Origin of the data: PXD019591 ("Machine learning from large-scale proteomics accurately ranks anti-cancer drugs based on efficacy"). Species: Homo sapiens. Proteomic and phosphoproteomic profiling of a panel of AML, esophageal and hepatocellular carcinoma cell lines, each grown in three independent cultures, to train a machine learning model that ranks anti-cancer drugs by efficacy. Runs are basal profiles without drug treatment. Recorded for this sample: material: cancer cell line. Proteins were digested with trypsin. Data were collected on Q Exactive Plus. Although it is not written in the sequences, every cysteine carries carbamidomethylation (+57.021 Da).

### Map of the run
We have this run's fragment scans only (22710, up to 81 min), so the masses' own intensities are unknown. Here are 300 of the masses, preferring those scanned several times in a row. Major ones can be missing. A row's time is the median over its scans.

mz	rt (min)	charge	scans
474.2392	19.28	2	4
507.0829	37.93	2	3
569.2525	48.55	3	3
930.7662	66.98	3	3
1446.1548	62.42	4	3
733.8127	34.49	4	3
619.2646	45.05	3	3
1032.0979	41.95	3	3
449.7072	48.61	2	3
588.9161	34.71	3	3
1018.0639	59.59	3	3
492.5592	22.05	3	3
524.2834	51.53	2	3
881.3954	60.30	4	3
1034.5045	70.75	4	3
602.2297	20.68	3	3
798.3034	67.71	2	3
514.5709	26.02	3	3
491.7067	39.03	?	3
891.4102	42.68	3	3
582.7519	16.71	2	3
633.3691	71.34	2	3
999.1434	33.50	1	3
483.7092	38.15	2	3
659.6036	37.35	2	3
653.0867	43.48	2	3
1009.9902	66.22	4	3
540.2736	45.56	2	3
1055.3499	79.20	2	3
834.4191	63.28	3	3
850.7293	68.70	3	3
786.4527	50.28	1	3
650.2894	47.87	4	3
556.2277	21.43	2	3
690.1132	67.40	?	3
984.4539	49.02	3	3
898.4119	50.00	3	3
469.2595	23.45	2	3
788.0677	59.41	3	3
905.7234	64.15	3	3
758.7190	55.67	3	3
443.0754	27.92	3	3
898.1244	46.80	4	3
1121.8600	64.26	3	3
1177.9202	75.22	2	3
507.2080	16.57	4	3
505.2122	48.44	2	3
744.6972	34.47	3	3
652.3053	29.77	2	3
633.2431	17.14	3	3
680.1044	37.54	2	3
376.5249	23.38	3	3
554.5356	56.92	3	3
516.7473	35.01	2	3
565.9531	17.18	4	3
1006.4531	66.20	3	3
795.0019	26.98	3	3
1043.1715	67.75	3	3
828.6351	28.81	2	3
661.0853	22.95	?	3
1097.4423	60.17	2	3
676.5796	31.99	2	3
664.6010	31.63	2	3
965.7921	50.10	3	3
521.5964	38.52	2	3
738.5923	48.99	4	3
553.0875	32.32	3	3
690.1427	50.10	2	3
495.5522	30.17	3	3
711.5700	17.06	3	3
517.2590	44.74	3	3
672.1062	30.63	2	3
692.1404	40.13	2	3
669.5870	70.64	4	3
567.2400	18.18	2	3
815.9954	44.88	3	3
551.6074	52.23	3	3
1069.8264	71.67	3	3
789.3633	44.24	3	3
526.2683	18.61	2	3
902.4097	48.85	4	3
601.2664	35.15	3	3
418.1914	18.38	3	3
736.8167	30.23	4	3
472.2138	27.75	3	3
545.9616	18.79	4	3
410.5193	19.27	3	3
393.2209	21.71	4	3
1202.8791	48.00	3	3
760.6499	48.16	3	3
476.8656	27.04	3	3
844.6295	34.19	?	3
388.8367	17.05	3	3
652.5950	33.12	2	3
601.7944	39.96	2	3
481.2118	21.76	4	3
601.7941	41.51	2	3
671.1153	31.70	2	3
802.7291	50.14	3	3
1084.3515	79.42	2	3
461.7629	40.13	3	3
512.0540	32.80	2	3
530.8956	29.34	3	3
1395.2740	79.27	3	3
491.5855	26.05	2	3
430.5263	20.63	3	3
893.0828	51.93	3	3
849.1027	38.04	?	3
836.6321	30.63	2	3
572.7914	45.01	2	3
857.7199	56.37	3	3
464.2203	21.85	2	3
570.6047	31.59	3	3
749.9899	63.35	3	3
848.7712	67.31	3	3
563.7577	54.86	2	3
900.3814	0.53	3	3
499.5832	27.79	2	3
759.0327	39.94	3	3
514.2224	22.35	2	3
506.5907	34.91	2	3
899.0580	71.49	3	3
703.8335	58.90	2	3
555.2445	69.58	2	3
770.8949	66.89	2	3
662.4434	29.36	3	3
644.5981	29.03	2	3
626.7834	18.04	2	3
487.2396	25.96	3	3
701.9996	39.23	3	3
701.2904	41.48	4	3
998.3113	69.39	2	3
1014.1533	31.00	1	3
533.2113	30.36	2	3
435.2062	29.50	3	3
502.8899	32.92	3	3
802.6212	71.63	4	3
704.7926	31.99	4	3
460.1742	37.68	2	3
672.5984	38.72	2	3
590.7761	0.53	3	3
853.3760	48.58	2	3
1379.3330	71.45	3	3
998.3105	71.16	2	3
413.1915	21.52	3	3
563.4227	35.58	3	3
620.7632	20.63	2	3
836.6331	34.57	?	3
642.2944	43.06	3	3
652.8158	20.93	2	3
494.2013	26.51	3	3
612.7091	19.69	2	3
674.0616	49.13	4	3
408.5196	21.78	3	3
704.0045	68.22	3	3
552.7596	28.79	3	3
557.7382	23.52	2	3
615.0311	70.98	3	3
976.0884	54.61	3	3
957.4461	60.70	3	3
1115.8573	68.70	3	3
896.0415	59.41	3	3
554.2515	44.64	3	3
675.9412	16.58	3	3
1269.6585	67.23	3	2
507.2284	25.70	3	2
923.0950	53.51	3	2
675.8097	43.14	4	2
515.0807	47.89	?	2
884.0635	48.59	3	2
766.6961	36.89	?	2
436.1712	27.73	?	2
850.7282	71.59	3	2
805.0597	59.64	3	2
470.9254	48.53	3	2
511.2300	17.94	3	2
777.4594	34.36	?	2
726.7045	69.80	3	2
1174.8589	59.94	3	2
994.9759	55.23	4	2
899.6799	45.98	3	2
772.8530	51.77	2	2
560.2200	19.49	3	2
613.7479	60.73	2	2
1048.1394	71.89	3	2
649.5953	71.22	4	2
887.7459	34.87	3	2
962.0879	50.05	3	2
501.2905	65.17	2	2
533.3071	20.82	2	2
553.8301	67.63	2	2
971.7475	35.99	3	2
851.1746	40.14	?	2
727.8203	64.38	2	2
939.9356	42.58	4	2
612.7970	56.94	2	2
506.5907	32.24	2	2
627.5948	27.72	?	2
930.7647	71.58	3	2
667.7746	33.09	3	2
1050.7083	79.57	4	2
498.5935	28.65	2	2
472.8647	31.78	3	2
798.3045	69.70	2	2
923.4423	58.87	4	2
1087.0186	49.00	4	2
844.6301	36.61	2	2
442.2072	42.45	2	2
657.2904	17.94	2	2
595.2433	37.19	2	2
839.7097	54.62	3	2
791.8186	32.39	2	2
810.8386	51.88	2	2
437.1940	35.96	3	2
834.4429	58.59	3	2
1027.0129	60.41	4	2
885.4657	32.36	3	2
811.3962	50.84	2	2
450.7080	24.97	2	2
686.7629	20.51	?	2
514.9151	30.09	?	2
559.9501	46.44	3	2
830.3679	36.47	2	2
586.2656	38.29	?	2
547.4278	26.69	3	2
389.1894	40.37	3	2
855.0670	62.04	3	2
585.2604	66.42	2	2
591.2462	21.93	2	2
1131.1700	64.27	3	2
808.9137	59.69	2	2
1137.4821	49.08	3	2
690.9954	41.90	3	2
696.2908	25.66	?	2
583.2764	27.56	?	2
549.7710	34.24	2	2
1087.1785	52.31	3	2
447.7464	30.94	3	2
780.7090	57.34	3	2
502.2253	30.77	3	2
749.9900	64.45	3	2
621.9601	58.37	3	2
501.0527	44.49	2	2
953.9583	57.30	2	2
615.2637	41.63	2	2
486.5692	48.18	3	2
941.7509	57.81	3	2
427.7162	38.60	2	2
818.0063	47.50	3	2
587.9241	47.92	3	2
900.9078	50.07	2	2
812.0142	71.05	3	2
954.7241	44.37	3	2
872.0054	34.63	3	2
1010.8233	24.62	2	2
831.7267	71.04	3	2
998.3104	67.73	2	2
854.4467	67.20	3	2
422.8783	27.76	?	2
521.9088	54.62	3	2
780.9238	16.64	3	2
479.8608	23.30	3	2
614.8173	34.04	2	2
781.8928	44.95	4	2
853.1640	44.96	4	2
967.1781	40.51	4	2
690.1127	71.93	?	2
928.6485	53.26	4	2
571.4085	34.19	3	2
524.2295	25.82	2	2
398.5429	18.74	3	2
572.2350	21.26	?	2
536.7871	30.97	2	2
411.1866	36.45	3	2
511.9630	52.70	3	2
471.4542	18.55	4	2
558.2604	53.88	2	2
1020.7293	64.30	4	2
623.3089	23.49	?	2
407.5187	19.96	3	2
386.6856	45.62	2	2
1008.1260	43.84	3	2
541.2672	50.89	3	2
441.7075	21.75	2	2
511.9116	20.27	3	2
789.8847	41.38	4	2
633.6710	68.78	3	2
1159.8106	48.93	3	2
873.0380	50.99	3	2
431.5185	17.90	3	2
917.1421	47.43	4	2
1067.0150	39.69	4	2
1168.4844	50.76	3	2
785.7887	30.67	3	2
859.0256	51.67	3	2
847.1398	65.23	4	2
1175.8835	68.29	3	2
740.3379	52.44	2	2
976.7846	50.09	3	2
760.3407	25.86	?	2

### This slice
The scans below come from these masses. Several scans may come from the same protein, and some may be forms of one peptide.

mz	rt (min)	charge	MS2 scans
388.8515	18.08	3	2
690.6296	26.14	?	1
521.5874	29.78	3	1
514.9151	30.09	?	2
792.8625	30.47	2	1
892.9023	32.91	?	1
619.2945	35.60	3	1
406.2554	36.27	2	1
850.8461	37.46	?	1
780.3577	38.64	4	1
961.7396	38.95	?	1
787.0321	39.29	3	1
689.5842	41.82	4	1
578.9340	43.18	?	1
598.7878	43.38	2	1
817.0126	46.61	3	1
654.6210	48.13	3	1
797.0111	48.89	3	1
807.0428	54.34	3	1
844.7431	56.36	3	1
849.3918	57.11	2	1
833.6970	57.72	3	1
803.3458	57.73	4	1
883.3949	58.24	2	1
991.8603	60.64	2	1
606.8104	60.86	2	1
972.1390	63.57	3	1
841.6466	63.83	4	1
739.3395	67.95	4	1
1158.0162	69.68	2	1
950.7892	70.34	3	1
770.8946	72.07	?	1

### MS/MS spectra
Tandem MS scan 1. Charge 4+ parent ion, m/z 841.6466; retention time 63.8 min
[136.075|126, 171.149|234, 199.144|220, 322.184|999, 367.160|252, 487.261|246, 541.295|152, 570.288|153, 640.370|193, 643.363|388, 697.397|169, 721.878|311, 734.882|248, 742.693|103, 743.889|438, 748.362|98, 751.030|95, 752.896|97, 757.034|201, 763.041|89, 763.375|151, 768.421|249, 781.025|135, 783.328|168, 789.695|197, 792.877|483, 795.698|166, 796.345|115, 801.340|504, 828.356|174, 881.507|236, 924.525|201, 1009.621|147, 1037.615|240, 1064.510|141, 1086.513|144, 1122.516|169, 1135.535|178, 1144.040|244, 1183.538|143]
Top hit: no reliable match

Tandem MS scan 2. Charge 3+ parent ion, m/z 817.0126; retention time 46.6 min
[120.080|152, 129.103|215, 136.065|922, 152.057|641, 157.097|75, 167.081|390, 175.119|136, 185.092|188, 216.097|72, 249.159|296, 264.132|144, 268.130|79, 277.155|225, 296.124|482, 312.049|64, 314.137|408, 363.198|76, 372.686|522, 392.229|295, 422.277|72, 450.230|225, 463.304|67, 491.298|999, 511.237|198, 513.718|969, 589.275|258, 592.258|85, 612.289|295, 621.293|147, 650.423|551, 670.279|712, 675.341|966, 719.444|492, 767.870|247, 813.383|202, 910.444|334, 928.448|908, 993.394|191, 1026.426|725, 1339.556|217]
Top hit: YLAEDSNMSVPSEPSS[Phospho]PQSSTR
Posterior probability: 0.85
Alternative assignments: YLAEDSNMSVPSEPS[Phospho]SPQSSTR [0.05]
The peaks do not settle the modification site.
Peak annotations for the first candidate: y9^2 = 513.718, y6 = 675.341, y9-H3PO4 = 928.448, y9 = 1026.426, y12^2 = 670.279, y7-H3PO4^2 = 372.686, int(PSE-H2O) = 296.124, int(PSE) = 314.137, int(PS-H2O) = 167.081, a2 = 249.159, b2 = 277.155, y4 = 450.230, y12 = 1339.556, b9-H2O = 993.394, int(PS) = 185.092, y12-H3PO4^2 = 621.293, y1 = 175.119, b5 = 592.258, y3 = 363.198, int(PS-CO) = 157.097, int(QS) = 216.097

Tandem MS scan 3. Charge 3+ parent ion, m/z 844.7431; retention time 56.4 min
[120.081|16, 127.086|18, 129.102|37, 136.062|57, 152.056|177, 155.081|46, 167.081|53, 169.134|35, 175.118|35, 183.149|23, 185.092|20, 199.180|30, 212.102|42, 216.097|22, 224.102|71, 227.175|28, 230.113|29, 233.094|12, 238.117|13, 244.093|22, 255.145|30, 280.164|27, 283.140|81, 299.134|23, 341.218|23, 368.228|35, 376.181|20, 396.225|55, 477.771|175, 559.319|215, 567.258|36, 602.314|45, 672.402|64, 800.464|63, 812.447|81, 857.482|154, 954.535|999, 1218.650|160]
Top hit: MTSS[Phospho]PVGPGTASAGPSLPGGALPTSVR
Posterior probability: 0.50
Alternative assignments: MTS[Phospho]SPVGPGTASAGPSLPGGALPTSVR [0.15]; MTSSPVGPGTAS[Phospho]AGPSLPGGALPTSVR [0.10]; MTSSPVGPGTASAGPS[Phospho]LPGGALPTSVR [0.10]
The peaks do not settle the modification site.
Peak annotations for the first candidate: y10 = 954.535, y5 = 559.319, y10^2 = 477.771, y9 = 857.482, int(PGGA) = 283.140, y6 = 672.402, y8 = 800.464, int(PGGAL) = 396.225, int(PS-H2O) = 167.081, int(GP) = 155.081, int(GPG) = 212.102, y1 = 175.118, int(GTA) = 230.113, y5^2 = 280.164, int(SAG) = 216.097, int(PS) = 185.092, int(GP-CO) = 127.086, b2 = 233.094

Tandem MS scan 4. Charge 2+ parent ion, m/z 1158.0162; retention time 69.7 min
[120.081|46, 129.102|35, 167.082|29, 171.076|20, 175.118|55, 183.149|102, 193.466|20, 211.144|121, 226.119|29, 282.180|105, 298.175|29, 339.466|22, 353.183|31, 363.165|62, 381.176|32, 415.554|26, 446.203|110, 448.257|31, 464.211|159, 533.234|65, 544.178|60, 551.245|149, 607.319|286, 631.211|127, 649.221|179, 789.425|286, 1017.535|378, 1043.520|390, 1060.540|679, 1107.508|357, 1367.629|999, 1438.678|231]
Top hit: [Gln->pyro-Glu]-QLSSTS[Phospho]PLAPYPTSQMVSSDR
Posterior probability: 0.65
Alternative assignments: [Gln->pyro-Glu]-QLSS[Phospho]TSPLAPYPTSQMVSSDR [0.10]; [Gln->pyro-Glu]-QLSST[Phospho]SPLAPYPTSQMVSSDR [0.05]; [Gln->pyro-Glu]-QLS[Phospho]STSPLAPYPTSQMVSSDR [0.05]
The peaks do not settle the modification site.
Peak annotations for the first candidate: y12 = 1367.629, y10 = 1107.508, y13 = 1438.678, b6-H2O = 649.221, y4 = 464.211, int(PL) = 211.144, y4-H2O = 446.203, int(PLA) = 282.180, int(PL-CO) = 183.149, y1 = 175.118, b4-H2O = 381.176

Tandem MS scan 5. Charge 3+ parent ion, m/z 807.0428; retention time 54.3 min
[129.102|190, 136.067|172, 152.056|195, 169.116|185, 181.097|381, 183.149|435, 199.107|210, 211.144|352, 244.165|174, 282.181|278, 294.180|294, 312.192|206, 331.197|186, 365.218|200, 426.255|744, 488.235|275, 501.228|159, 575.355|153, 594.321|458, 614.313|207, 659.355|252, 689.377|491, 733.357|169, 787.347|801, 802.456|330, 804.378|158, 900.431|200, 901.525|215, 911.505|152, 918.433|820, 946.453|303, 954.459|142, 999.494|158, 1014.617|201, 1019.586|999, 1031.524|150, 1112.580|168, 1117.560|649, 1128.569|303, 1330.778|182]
Top hit: TS[Phospho]SACHILINNPINACELSPK
Posterior probability: 0.35
Alternative assignments: T[Phospho]SSACHILINNPINACELSPK [0.30]; TSS[Phospho]ACHILINNPINACELSPK [0.25]
The peaks do not settle the modification site.
Peak annotations for the first candidate: y8 = 918.433, y10 = 1128.569, y8-H2O = 900.431, y1-H2O = 129.102, y3 = 331.197, y2 = 244.165, y6 = 733.357, y9 = 1031.524

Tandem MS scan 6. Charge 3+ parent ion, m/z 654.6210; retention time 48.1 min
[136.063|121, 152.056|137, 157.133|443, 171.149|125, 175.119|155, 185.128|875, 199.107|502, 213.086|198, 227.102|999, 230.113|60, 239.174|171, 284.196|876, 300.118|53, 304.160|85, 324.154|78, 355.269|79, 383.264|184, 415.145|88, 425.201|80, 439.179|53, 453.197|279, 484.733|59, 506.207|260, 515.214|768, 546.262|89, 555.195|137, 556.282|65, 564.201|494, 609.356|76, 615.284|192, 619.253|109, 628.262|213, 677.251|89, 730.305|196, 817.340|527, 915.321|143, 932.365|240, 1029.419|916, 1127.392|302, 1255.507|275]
Top hit: ALVVPEPEPDSDS[Phospho]NQER
Posterior probability: 0.99
Peak annotations: int(PE) = 227.102, y9-H3PO4 = 1029.419, b3 = 284.196, b2 = 185.128, y9-H3PO4^2 = 515.214, y7-H3PO4 = 817.340, int(PE-CO) = 199.107, y9^2 = 564.201, a2 = 157.133, y9 = 1127.392, int(PEPE) = 453.197, y11-H3PO4 = 1255.507, y8-H3PO4 = 932.365, y11-H3PO4^2 = 628.262, int(PD) = 213.086, y6-H3PO4 = 730.305, y5-H3PO4 = 615.284, b4 = 383.264, y1 = 175.119, y7 = 915.321, y9-H2O^2 = 555.195, y11^2 = 677.251, y4 = 546.262, int(PDSD) = 415.145, y2 = 304.160, a4 = 355.269, int(PEP) = 324.154, b6 = 609.356, int(PEPD) = 439.179, int(PDS) = 300.118

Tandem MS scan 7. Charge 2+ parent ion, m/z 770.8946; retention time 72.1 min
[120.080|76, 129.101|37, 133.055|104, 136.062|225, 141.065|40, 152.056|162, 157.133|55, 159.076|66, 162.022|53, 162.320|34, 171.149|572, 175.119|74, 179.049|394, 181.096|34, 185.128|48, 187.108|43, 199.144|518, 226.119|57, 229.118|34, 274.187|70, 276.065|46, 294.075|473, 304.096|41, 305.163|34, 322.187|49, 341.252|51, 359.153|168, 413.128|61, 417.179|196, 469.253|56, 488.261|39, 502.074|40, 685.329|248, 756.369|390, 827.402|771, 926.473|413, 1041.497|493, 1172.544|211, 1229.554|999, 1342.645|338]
Top hit: VVIGMDVAASEFFR
Posterior probability: 0.99
Peak annotations: y11 = 1229.554, y7 = 827.402, a2 = 171.149, b2 = 199.144, y9 = 1041.497, y8 = 926.473, y6 = 756.369, y12 = 1342.645, y5 = 685.329, y10 = 1172.544, int(IGMD) = 417.179, int(AASE) = 359.153, imm F = 120.080, y1 = 175.119, int(AS) = 159.076, y3 = 469.253, y2 = 322.187, int(GMD) = 304.096, int(AS-H2O) = 141.065, y2-NH3 = 305.163

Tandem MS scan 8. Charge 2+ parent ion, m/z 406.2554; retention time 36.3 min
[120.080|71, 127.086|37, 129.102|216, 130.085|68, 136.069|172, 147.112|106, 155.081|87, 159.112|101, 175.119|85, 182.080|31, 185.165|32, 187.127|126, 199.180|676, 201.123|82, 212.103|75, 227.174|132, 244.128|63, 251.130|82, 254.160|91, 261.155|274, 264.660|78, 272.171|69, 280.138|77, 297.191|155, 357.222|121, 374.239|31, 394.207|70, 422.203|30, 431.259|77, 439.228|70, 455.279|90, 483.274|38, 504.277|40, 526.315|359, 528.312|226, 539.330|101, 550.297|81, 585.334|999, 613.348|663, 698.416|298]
Top hit: ILGPGLNK
Posterior probability: 0.99
Peak annotations: y6 = 585.334, a2 = 199.180, y7 = 698.416, y2 = 261.155, y5 = 528.312, y1-H2O = 129.102, b2 = 227.174, y1 = 147.112, int(GP) = 155.081, y5^2 = 264.660, y4 = 431.259, int(GPG) = 212.103, y1-NH3 = 130.085, y2-NH3 = 244.128, int(GP-CO) = 127.086, y3 = 374.239

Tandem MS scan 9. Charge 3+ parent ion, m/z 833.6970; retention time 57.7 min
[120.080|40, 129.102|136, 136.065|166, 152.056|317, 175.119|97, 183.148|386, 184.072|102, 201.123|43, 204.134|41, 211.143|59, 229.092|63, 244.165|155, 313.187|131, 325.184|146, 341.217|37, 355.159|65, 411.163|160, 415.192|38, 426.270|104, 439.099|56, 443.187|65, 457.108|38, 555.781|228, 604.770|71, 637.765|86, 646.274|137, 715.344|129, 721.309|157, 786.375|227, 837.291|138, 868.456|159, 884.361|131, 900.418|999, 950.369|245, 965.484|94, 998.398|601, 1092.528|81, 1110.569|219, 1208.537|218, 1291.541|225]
Top hit: TS[Phospho]SACHILINNPINACELS[Phospho]PK
Posterior probability: 0.45
Alternative assignments: TSS[Phospho]ACHILINNPINACELS[Phospho]PK [0.40]; T[Phospho]SSACHILINNPINACELS[Phospho]PK [0.10]
The peaks do not settle the modification site.
Peak annotations for the first candidate: y8-H3PO4 = 900.418, y8 = 998.398, int(PI-CO) = 183.148, b8 = 950.369, y10-H3PO4^2 = 555.781, y7-H3PO4 = 786.375, b11 = 1291.541, y10-H3PO4 = 1110.569, y10 = 1208.537, y3 = 411.163, y2 = 244.165, int(NPI) = 325.184, b7 = 837.291, b11^2 = 646.274, y1-H2O = 129.102, y7 = 884.361, y3-H3PO4 = 313.187, y6-H3PO4 = 715.344, y4-H3PO4 = 426.270, b9-H3PO4 = 965.484, b11-NH3^2 = 637.765, y10^2 = 604.770, int(NN) = 229.092, int(PI) = 211.143, int(LIN) = 341.217

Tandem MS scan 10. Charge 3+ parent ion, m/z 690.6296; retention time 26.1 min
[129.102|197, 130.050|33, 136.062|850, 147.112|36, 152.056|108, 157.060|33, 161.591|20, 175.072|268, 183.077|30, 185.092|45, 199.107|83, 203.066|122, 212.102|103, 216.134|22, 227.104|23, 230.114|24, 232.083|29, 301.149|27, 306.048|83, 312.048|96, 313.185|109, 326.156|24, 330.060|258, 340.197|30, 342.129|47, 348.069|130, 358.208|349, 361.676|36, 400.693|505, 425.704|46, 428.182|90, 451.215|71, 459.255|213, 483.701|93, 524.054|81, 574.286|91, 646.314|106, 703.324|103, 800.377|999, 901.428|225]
Top hit: DSPS[Phospho]KSSAEAQTPEDTPNK with an M+1 precursor
Posterior probability: 0.90
Peak annotations: y7 = 800.377, y7^2 = 400.693, y3 = 358.208, a2 = 175.072, y8 = 901.428, y4 = 459.255, y1-H2O = 129.102, b2 = 203.066, int(PN) = 212.102, y6 = 703.324, y5 = 574.286, int(TP) = 199.107, y8^2 = 451.215, int(PED) = 342.129, int(SP) = 185.092, y1 = 147.112, y3-H2O = 340.197, int(AQT) = 301.149, int(QT) = 230.114, int(PE) = 227.104, int(KS) = 216.134

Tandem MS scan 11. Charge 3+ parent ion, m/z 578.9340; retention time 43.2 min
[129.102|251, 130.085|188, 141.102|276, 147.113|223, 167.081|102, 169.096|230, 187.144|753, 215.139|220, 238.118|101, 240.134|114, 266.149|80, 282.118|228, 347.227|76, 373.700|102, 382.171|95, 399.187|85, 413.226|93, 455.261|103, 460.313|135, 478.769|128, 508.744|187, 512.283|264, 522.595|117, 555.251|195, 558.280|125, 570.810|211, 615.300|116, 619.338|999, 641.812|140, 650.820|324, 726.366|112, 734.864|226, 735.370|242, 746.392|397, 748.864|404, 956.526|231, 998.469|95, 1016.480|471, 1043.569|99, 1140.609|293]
Top hit: APS[Phospho]VANVGSHCDLSLK
Posterior probability: 0.99
Peak annotations: y9 = 1016.480, y12^2 = 650.820, a2 = 141.102, y1-H2O = 129.102, y6 = 735.370, b2 = 169.096, int(GSH) = 282.118, y14-H3PO4^2 = 734.864, y1 = 147.113, y15^3 = 555.251, y1-NH3 = 130.085, y9^2 = 508.744, y12-H2O^2 = 641.812, y4 = 460.313, y10^2 = 558.280, y11^2 = 615.300, b3-H3PO4 = 238.118, y9-H2O = 998.469, y3 = 347.227

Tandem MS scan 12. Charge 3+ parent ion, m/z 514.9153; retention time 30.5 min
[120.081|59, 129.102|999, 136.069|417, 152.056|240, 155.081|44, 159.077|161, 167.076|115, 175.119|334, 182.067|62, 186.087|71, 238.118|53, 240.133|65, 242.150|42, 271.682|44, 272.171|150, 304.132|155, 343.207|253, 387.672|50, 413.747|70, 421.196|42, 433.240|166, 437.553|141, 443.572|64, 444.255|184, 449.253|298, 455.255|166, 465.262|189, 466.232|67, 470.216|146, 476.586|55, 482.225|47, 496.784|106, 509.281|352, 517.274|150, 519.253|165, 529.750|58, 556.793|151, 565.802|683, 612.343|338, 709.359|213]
Top hit: DAKPPTGPS[Phospho]PATPAR
Posterior probability: 0.90
Alternative assignments: DAKPPT[Phospho]GPSPATPAR [0.10]
The peaks do not settle the modification site.
Peak annotations for the first candidate: y12-H3PO4^2 = 565.802, y6 = 612.343, y1 = 175.119, y3 = 343.207, y4 = 444.255, a2 = 159.077, y11-H3PO4^2 = 517.274

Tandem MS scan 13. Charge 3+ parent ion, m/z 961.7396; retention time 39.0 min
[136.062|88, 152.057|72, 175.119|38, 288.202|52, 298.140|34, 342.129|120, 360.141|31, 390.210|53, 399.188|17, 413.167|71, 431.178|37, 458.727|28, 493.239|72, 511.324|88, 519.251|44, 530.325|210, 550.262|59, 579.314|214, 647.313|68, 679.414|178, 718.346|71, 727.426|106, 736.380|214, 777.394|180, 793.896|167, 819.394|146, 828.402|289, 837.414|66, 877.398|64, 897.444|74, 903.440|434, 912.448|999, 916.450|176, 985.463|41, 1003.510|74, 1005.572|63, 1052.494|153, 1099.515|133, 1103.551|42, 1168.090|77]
Top hit: AETEEAAHSVSQEMSVNS[Phospho]PTAQESQR
Posterior probability: 0.90
Peak annotations: y8 = 916.450, y7 = 819.394, y10-H3PO4 = 1099.515, int(ETE-H2O) = 342.129, y9-H3PO4^2 = 493.239, b4-H2O = 413.167, y6 = 718.346, y5 = 647.313, y10-H3PO4^2 = 550.262, y3 = 390.210, y4 = 519.251, y9-H3PO4 = 985.463, y1 = 175.119, b4 = 431.178, int(ETE) = 360.141, y8^2 = 458.727

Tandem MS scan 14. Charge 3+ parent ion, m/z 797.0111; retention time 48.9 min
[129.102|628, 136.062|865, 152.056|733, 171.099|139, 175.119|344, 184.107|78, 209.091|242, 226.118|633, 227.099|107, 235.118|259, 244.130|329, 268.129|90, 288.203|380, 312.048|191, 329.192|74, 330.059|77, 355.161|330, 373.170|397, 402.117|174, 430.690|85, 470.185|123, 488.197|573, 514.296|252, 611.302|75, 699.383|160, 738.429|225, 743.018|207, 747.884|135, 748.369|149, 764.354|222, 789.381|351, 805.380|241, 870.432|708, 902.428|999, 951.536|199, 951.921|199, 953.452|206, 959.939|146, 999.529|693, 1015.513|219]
Top hit: DKEDPQEMPHS[Phospho]PLGSM[Oxidation]PEIR
Posterior probability: 0.80
Alternative assignments: DKEDPQEM[Oxidation]PHS[Phospho]PLGSMPEIR [0.15]
The peaks do not settle the modification site.
Peak annotations for the first candidate: y16-H3PO4^2 = 902.428, b2-H2O = 226.118, b4 = 488.197, b3 = 373.170, y2 = 288.203, y1 = 175.119, b3-H2O = 355.161, b2 = 244.130, int(PH) = 235.118, y4 = 514.296, y7 = 805.380, precursor-H3PO4^3 = 764.354, y9 = 1015.513, int(PHS[Phospho]) = 402.117, y6 = 748.369, y17-H3PO4^2 = 959.939, b4-H2O = 470.185, b2-NH3 = 227.099, y11-H3PO4^2 = 611.302

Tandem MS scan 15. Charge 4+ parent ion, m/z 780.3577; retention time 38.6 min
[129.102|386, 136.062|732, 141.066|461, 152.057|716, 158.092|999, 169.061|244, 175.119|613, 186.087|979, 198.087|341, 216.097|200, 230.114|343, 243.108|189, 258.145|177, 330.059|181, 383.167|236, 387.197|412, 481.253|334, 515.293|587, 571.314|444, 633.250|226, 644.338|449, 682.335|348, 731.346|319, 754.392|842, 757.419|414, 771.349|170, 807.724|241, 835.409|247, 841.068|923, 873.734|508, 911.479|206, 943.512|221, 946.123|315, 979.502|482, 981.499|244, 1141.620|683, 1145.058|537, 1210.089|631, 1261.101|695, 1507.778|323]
Top hit: NAGSAVTMSDEHANKPAES[Phospho]PTSVLEKPDR
Posterior probability: 0.90
Peak annotations: a2 = 158.092, b2 = 186.087, y14-H3PO4^2 = 754.392, y23-H3PO4^2 = 1261.101, y10 = 1141.620, y1 = 175.119, y4 = 515.293, y21-H3PO4^2 = 1145.058, y23^3 = 873.734, y18-H3PO4^2 = 979.502, y5 = 644.338, y10^2 = 571.314, y6 = 757.419, y3 = 387.197, int(AGS-H2O) = 198.087, y14-H3PO4 = 1507.778, b2-NH3 = 169.061, b5-H2O = 383.167, y8 = 943.512, int(AGS) = 216.097, b3 = 243.108, int(EK) = 258.145

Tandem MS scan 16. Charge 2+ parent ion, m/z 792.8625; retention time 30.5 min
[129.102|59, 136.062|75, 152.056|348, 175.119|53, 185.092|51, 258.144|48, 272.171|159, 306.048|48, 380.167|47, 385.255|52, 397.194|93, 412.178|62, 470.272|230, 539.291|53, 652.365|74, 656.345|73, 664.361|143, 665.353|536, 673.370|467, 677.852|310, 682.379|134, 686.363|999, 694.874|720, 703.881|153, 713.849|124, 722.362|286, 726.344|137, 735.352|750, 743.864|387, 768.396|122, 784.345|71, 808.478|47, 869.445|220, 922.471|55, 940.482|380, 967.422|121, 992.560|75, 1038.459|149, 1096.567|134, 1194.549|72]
Top hit: TSTTGVATTQS[Phospho]PTPR
Posterior probability: 0.85
Peak annotations: y9-H3PO4 = 940.482, y4 = 470.272, y8-H3PO4 = 869.445, y2 = 272.171, y9 = 1038.459, y11-H3PO4 = 1096.567, y7-H3PO4 = 768.396, y8 = 967.422, y11 = 1194.549, precursor-NH3^2 = 784.345, y1 = 175.119, y5-H3PO4 = 539.291, int(TGV) = 258.144

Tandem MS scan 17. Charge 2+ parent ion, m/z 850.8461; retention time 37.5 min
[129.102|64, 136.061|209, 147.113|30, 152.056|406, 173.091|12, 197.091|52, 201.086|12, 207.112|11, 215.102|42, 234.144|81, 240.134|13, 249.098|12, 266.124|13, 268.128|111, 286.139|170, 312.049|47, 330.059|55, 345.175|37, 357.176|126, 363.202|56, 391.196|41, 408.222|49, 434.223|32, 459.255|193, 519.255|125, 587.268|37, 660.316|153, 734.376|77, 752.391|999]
Top hit: [Acetyl]-ATAAETSAS[Phospho]EPEAESK
Posterior probability: 0.55
Alternative assignments: [Acetyl]-ATAAETS[Phospho]ASEPEAESK [0.40]
The peaks do not settle the modification site.
Peak annotations for the first candidate: b3 = 286.139, y6 = 660.316, b4 = 357.176, b3-H2O = 268.128, y2 = 234.144, y1-H2O = 129.102, b2-H2O = 197.091, b2 = 215.102, y3-H2O = 345.175, b6 = 587.268, y4 = 434.223, y1 = 147.113

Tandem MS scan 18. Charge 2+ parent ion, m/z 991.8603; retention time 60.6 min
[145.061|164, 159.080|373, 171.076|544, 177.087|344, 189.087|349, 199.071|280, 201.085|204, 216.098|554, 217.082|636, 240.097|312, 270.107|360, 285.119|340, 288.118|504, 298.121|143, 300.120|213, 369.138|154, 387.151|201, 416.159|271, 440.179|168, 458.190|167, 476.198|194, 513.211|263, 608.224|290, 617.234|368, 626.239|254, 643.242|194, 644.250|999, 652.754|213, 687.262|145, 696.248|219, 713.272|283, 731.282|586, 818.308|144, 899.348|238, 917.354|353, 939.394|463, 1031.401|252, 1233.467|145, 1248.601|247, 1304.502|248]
Top hit: SGAMS[Phospho]PMSWNSDASTSEAS
Posterior probability: 0.80
Alternative assignments: SGAMSPMS[Phospho]WNSDASTSEAS [0.10]; S[Phospho]GAMSPMSWNSDASTSEAS [0.05]
The peaks do not settle the modification site.
Peak annotations for the first candidate: b7-H3PO4 = 644.250, b8-H3PO4 = 731.282, b3 = 216.098, y3-H2O = 288.118, b9-H3PO4 = 917.354, y2 = 177.087, b5-H3PO4 = 416.159, b6-H3PO4 = 513.211, b10-H3PO4 = 1031.401, b13-H3PO4 = 1304.502, y5-H2O = 476.198, b2 = 145.061, b12-H3PO4 = 1233.467

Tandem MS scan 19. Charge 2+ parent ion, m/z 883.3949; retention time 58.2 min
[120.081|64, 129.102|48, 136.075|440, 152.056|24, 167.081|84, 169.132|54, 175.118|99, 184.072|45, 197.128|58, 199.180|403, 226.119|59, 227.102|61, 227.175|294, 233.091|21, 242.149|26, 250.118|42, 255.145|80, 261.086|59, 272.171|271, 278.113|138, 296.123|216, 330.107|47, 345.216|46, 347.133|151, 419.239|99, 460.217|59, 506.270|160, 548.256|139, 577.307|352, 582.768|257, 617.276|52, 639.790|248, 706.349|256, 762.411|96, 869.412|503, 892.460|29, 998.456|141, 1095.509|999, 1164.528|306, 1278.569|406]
Top hit: LLYNS[Phospho]PEYEASFPR
Posterior probability: 0.99
Peak annotations: y9 = 1095.509, y7 = 869.412, imm Y = 136.075, y11-H3PO4 = 1278.569, a2 = 199.180, y5 = 577.307, y10-H3PO4 = 1164.528, b2 = 227.175, y2 = 272.171, y10-H3PO4^2 = 582.768, y6 = 706.349, y11-H3PO4^2 = 639.790, y4 = 506.270, y8 = 998.456, y9^2 = 548.256, int(YN) = 278.113, y3 = 419.239, y1 = 175.118, y2-NH3 = 255.145, imm F = 120.081, int(PE) = 227.102, int(YN-CO) = 250.118

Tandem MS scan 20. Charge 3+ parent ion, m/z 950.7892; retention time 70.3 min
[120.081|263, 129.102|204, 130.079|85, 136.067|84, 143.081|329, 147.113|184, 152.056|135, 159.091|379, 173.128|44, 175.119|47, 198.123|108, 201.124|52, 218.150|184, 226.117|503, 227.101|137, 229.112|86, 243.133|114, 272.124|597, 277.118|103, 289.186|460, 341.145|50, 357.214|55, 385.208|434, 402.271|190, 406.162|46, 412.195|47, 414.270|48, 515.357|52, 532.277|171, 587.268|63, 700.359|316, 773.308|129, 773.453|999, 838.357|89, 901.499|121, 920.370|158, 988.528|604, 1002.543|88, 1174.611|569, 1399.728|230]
Top hit: [Carbamyl]-VELFFKDDANNDPQWSEEQLIAAK
Posterior probability: 0.90
Peak annotations: y9 = 988.528, b2 = 272.124, y10 = 1174.611, int(PQ) = 226.117, y3 = 289.186, b3 = 385.208, imm W = 159.091, b1 = 143.081, y12^2 = 700.359, imm F = 120.081, y12 = 1399.728, y1-H2O = 129.102, y4 = 402.271, y2 = 218.150, y1 = 147.113, b4 = 532.277, y8 = 901.499, int(EL) = 243.133, int(PQ-CO) = 198.123, a3 = 357.214, y5 = 515.357, y2-NH3 = 201.124, int(DPQ) = 341.145, int(PQW) = 412.195

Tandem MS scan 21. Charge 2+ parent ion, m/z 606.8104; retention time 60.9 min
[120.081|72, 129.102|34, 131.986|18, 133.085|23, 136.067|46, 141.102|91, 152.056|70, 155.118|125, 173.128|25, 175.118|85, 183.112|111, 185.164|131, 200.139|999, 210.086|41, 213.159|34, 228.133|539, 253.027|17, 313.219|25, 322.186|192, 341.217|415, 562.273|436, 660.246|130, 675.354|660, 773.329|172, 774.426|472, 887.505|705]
Top hit: NILVLGNS[Phospho]FR
Posterior probability: 0.99
Peak annotations: a2 = 200.139, y8-H3PO4 = 887.505, y6-H3PO4 = 675.354, b2 = 228.133, y7-H3PO4 = 774.426, y5-H3PO4 = 562.273, b3 = 341.217, y2 = 322.186, y6 = 773.329, int(LV-CO) = 185.164, y5 = 660.246, y1 = 175.118, imm F = 120.081, int(LV) = 213.159, a3 = 313.219

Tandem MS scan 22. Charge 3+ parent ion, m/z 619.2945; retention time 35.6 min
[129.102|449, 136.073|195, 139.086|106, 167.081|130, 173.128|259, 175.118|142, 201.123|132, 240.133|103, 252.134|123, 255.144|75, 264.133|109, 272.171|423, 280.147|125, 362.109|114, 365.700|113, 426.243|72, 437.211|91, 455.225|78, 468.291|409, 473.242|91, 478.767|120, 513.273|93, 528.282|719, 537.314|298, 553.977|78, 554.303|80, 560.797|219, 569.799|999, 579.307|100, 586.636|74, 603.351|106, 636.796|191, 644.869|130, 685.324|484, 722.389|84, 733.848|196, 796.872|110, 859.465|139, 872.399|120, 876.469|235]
Top hit: GGEKT[Phospho]PVSGSLKS[Phospho]PVPR
Posterior probability: 0.60
Alternative assignments: GGEKTPVSGS[Phospho]LKS[Phospho]PVPR [0.15]; GGEKTPVS[Phospho]GSLKS[Phospho]PVPR [0.15]
The peaks do not settle the modification site.
Peak annotations for the first candidate: y2 = 272.171, y4 = 468.291, y5-H3PO4 = 537.314, y7 = 876.469, y13-H2O^2 = 733.848, y1 = 175.118, y12-H3PO4^2 = 603.351, y8-H2O^2 = 473.242, b5-H3PO4 = 455.225, y2-NH3 = 255.144, precursor-H3PO4^3 = 586.636

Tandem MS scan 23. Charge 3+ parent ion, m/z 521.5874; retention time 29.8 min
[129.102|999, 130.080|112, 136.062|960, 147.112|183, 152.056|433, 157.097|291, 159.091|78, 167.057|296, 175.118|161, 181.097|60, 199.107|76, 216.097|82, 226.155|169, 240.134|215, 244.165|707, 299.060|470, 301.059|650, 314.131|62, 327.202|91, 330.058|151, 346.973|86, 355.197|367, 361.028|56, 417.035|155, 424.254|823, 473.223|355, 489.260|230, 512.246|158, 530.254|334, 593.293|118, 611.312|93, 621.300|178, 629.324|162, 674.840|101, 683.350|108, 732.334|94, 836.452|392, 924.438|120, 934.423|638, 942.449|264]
Top hit: VGSQKEPSEVPT[Phospho]PK
Posterior probability: 0.99
Peak annotations: a2 = 129.102, y4-H3PO4 = 424.254, y2 = 244.165, y8 = 934.423, y8-H3PO4 = 836.452, int(KEP) = 355.197, b2 = 157.097, b9 = 942.449, y1 = 147.112, y5 = 621.300, y2-H2O = 226.155, b6 = 629.324, b9-H2O = 924.438, y13-H3PO4^2 = 683.350, y13^2 = 732.334, b6-H2O = 611.312, y3-H3PO4 = 327.202, int(SQ) = 216.097

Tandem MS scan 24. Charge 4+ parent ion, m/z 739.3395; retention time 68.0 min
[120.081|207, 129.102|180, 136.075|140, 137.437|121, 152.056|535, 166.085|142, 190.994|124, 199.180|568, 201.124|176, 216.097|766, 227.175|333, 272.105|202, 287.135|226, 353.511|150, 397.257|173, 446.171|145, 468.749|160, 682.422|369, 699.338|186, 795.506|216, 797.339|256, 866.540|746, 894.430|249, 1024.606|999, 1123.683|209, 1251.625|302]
Top hit: SQAS[Phospho]MVINSDTDDEEEVSAALTLAHLK
Posterior probability: 0.50
Alternative assignments: SQASMVINS[Phospho]DTDDEEEVSAALTLAHLK [0.25]; SQASMVINSDT[Phospho]DDEEEVSAALTLAHLK [0.15]
The peaks do not settle the modification site.
Peak annotations for the first candidate: y10 = 1024.606, b2 = 216.097, y8 = 866.540, y6 = 682.422, b3 = 287.135, y7 = 795.506, y11 = 1123.683, b7-H3PO4 = 699.338, y1-H2O = 129.102, y3 = 397.257

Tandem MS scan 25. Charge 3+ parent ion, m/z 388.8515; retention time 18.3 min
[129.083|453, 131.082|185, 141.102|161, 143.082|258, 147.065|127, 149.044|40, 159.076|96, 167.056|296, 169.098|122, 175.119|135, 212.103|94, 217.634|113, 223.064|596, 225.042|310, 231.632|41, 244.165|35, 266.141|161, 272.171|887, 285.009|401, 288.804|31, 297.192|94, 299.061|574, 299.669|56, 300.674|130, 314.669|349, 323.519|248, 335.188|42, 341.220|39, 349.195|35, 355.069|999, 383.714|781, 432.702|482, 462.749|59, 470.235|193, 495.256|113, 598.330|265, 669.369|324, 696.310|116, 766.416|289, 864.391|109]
Top hit: AASAPAKES[Phospho]PR
Posterior probability: 0.99
Peak annotations: y2 = 272.171, y7-H3PO4^2 = 383.714, y7^2 = 432.702, y6-H3PO4 = 669.369, y7-H3PO4 = 766.416, y5-H3PO4 = 598.330, b2 = 143.082, y4-H3PO4 = 470.235, int(AS-CO) = 131.082, int(AP-CO) = 141.102, y1 = 175.119, int(AP) = 169.098, y5 = 696.310, y7 = 864.391, int(AS) = 159.076, int(PAK) = 297.192, b3-H2O = 212.103, y9-H3PO4^2 = 462.749, y5-H3PO4^2 = 299.669, y6-H3PO4^2 = 335.188

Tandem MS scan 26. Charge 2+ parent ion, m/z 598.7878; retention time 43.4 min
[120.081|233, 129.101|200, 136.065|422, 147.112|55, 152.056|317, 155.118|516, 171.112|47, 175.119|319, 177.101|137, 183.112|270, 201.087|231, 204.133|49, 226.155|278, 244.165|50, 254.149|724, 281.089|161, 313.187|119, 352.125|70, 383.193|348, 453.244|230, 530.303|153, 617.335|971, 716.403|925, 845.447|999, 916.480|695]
Top hit: S[Phospho]IAEVSQNLR
Posterior probability: 0.99
Peak annotations: y7 = 845.447, y5 = 617.335, y6 = 716.403, b3-H3PO4 = 254.149, y8 = 916.480, b4-H3PO4 = 383.193, y1 = 175.119, b2-H3PO4 = 183.112, int(AE) = 201.087, b2 = 281.089, y4 = 530.303, b3 = 352.125

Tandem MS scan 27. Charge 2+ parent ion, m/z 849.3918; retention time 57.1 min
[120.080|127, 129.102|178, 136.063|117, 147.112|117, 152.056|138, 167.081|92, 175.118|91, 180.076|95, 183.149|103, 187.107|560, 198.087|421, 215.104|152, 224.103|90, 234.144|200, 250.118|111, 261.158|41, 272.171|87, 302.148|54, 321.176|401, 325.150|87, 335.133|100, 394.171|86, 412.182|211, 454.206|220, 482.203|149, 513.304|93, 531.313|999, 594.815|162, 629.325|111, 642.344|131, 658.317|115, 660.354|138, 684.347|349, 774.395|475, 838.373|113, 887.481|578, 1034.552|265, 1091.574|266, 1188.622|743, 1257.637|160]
Top hit: DVQS[Phospho]PGFLNEPLSSK
Posterior probability: 0.99
Peak annotations: y5 = 531.313, y11 = 1188.622, y8 = 887.481, a2 = 187.107, y7 = 774.395, y3 = 321.176, y10 = 1091.574, y9 = 1034.552, b4-H3PO4 = 412.182, y2 = 234.144, y1-H2O = 129.102, y11^2 = 594.815, y12-H3PO4 = 1257.637, b2 = 215.104, y6 = 660.354, y6-H2O = 642.344, imm F = 120.080, y1 = 147.112, int(PGFLNE) = 658.317, y12-H3PO4^2 = 629.325, y5-H2O = 513.304, b3-H2O = 325.150, int(PGF) = 302.148, int(FL) = 261.158

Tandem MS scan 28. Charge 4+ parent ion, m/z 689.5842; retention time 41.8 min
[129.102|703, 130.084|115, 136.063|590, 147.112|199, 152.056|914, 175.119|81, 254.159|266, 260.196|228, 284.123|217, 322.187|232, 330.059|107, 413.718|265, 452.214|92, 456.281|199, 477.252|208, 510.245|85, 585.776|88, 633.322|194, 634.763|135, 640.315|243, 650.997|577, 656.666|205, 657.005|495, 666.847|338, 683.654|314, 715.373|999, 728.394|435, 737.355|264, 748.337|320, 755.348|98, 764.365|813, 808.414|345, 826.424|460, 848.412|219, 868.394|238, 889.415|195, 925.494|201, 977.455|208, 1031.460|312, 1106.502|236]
Top hit: VKVEPADSVESSPPSITHS[Phospho]PQNELK
Posterior probability: 0.60
Alternative assignments: VKVEPADSVESSPPS[Phospho]ITHSPQNELK [0.15]; VKVEPADSVESSPPSIT[Phospho]HSPQNELK [0.15]
The peaks do not settle the modification site.
Peak annotations for the first candidate: y13-H3PO4^2 = 715.373, y13^2 = 764.365, y1-H2O = 129.102, b8 = 826.424, y6 = 728.394, b8-H2O = 808.414, y12-H3PO4^2 = 666.847, b8^2 = 413.718, y2 = 260.196, int(PAD) = 284.123, b9 = 925.494, b4 = 456.281, y1 = 147.112, y13-H2O^2 = 755.348

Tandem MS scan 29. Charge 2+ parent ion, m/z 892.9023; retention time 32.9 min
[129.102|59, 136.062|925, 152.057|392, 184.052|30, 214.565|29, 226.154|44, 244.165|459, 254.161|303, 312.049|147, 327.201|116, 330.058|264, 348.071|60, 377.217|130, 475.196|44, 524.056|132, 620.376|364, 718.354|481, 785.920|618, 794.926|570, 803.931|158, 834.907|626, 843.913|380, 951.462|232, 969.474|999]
Top hit: RPGNSTVTSS[Phospho]PPVT[Phospho]PK
Posterior probability: 0.70
Alternative assignments: RPGNSTVTS[Phospho]SPPVT[Phospho]PK [0.05]
The peaks do not settle the modification site.
Peak annotations for the first candidate: b10-H3PO4 = 969.474, y6 = 718.354, y2 = 244.165, precursor-H3PO4^2 = 843.913, y6-H3PO4 = 620.376, b2 = 254.161, y3-H3PO4 = 327.201, y1-H2O = 129.102, y2-H2O = 226.154, int(PPVT[Phospho]) = 475.196

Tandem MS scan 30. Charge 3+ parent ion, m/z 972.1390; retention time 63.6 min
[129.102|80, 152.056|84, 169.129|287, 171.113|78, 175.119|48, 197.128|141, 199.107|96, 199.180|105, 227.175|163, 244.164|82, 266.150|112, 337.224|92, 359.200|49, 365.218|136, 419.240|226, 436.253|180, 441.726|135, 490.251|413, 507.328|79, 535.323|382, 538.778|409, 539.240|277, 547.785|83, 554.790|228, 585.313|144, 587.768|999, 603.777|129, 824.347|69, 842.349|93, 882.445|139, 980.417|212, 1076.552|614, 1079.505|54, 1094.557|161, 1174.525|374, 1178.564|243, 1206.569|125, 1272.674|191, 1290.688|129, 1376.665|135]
Top hit: VPPLQPMGPTCPTPAPVPPPEAPS[Phospho]PFR
Posterior probability: 0.90
Peak annotations: y10^2 = 587.768, y10-H3PO4 = 1076.552, y9-H3PO4^2 = 490.251, y10-H3PO4^2 = 538.778, b5 = 535.323, y10 = 1174.525, y9^2 = 539.240, b11 = 1178.564, y3 = 419.240, y8 = 980.417, y12-H3PO4 = 1272.674, int(PPLQ) = 436.253, y5-H3PO4 = 585.313, b2 = 197.128, y8-H3PO4 = 882.445, int(PAPV) = 365.218, b13 = 1376.665, y8-H3PO4^2 = 441.726, int(PAP) = 266.150, int(PT) = 199.107, a5 = 507.328, int(PT-CO) = 171.113, y1 = 175.119

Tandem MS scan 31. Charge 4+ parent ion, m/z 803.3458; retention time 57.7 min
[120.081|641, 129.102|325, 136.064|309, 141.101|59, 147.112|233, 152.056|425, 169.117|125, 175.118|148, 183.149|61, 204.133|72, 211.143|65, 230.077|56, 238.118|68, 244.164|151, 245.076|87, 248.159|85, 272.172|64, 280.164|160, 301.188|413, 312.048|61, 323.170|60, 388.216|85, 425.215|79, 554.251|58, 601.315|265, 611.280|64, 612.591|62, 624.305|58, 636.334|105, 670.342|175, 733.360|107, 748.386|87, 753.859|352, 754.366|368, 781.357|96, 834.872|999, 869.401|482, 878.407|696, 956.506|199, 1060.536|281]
Top hit: AS[Phospho]PITNDGEDEFVPSDGLDKDEYTFSPGK
Posterior probability: 0.65
Alternative assignments: ASPIT[Phospho]NDGEDEFVPSDGLDKDEYTFSPGK [0.10]; ASPITNDGEDEFVPS[Phospho]DGLDKDEYTFSPGK [0.10]
The peaks do not settle the modification site.
Peak annotations for the first candidate: y16^2 = 878.407, imm F = 120.081, y16-H2O^2 = 869.401, y3 = 301.188, y1-H2O = 129.102, y1 = 147.112, y6 = 636.334, y4 = 388.216, y2 = 204.133, b3-H3PO4 = 238.118

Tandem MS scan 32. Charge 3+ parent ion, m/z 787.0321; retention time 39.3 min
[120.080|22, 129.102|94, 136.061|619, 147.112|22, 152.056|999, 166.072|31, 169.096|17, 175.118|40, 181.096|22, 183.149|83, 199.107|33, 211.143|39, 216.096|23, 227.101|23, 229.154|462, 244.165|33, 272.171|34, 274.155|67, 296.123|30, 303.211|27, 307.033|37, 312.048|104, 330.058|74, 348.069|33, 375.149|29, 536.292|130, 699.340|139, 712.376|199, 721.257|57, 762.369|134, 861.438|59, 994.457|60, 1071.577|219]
Top hit: TPESQPDT[Phospho]PPGTPLVSQDEKR
Posterior probability: 0.60
Alternative assignments: TPES[Phospho]QPDTPPGTPLVSQDEKR [0.20]; T[Phospho]PESQPDTPPGTPLVSQDEKR [0.10]
The peaks do not settle the modification site.
Peak annotations for the first candidate: y9 = 1071.577, y13^2 = 712.376, y6 = 762.369, y9^2 = 536.292, y7 = 861.438, y1 = 175.118, b2 = 199.107, y2 = 303.211, b2-H2O = 181.096

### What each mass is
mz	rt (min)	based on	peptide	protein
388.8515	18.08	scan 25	AASAPAKES[Phospho]PR	TCOF1
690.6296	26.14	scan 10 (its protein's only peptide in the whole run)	DSPS[Phospho]KSSAEAQTPEDTPNK with an M+1 precursor	TGOLN2 (rests on one peptide)
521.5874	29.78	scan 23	VGSQKEPSEVPT[Phospho]PK	HMGA1
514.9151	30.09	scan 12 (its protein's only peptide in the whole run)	DAKPPTGPS[Phospho]PATPAR (site uncertain)	P2RY2 (rests on one peptide)
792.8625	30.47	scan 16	TSTTGVATTQS[Phospho]PTPR	LMO7
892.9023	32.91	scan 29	RPGNSTVTSS[Phospho]PPVT[Phospho]PK (uncertain)	TICRR, if the peptide is right
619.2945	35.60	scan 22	GGEKT[Phospho]PVSGSLKS[Phospho]PVPR (site uncertain)	THOC2
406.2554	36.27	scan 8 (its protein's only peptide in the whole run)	ILGPGLNK	RPL10A (rests on one peptide)
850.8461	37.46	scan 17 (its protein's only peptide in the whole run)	[Acetyl]-ATAAETSAS[Phospho]EPEAESK (site uncertain)	SART3 (rests on one peptide)
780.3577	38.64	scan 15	NAGSAVTMSDEHANKPAES[Phospho]PTSVLEKPDR	ZNF407
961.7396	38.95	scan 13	AETEEAAHSVSQEMSVNS[Phospho]PTAQESQR	ZBTB40
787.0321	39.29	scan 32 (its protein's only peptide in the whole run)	TPESQPDT[Phospho]PPGTPLVSQDEKR (site uncertain)	PNKP (rests on one peptide)
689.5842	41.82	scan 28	VKVEPADSVESSPPSITHS[Phospho]PQNELK (site uncertain)	ZNF800
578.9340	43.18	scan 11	APS[Phospho]VANVGSHCDLSLK	FLNA
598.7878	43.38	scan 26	S[Phospho]IAEVSQNLR	TICRR
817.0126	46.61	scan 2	YLAEDSNMSVPSEPSS[Phospho]PQSSTR (site uncertain)	PRP4K
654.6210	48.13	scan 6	ALVVPEPEPDSDS[Phospho]NQER	RNF20
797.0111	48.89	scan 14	DKEDPQEMPHS[Phospho]PLGSM[Oxidation]PEIR (site uncertain)	SP110
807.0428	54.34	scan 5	TS[Phospho]SACHILINNPINACELSPK (site uncertain)	CCP110
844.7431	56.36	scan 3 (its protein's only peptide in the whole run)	MTSS[Phospho]PVGPGTASAGPSLPGGALPTSVR (site uncertain)	NCOA6 (rests on one peptide)
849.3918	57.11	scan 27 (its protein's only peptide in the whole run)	DVQS[Phospho]PGFLNEPLSSK	KNL1 (rests on one peptide)
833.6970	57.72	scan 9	TS[Phospho]SACHILINNPINACELS[Phospho]PK (site uncertain)	CCP110
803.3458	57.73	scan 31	AS[Phospho]PITNDGEDEFVPSDGLDKDEYTFSPGK (site uncertain)	TOP2B
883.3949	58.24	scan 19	LLYNS[Phospho]PEYEASFPR	TICRR
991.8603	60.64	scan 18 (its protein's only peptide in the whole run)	SGAMS[Phospho]PMSWNSDASTSEAS (site uncertain)	FADD (rests on one peptide)
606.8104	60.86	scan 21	NILVLGNS[Phospho]FR	ZNF407
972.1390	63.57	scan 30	VPPLQPMGPTCPTPAPVPPPEAPS[Phospho]PFR	PELP1
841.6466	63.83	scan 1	unknown	-
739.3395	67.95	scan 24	SQAS[Phospho]MVINSDTDDEEEVSAALTLAHLK (site uncertain)	MDC1
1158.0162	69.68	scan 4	[Gln->pyro-Glu]-QLSSTS[Phospho]PLAPYPTSQMVSSDR (site uncertain)	CRTC3
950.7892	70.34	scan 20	[Carbamyl]-VELFFKDDANNDPQWSEEQLIAAK	PAICS
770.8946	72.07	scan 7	VVIGMDVAASEFFR	ENO1

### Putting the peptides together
- Scans 15 and 21: 2 peptides of Zinc finger protein 407 (ZNF407, Q9C0G0). These scans cover residues 419-428 and 934-962 of its 2248 residues.
- Scans 19 and 26: 2 peptides of Treslin (TICRR, Q7Z2Z1). These scans cover residues 288-301 and 865-874 of its 1910 residues. Scan 29 may belong here too.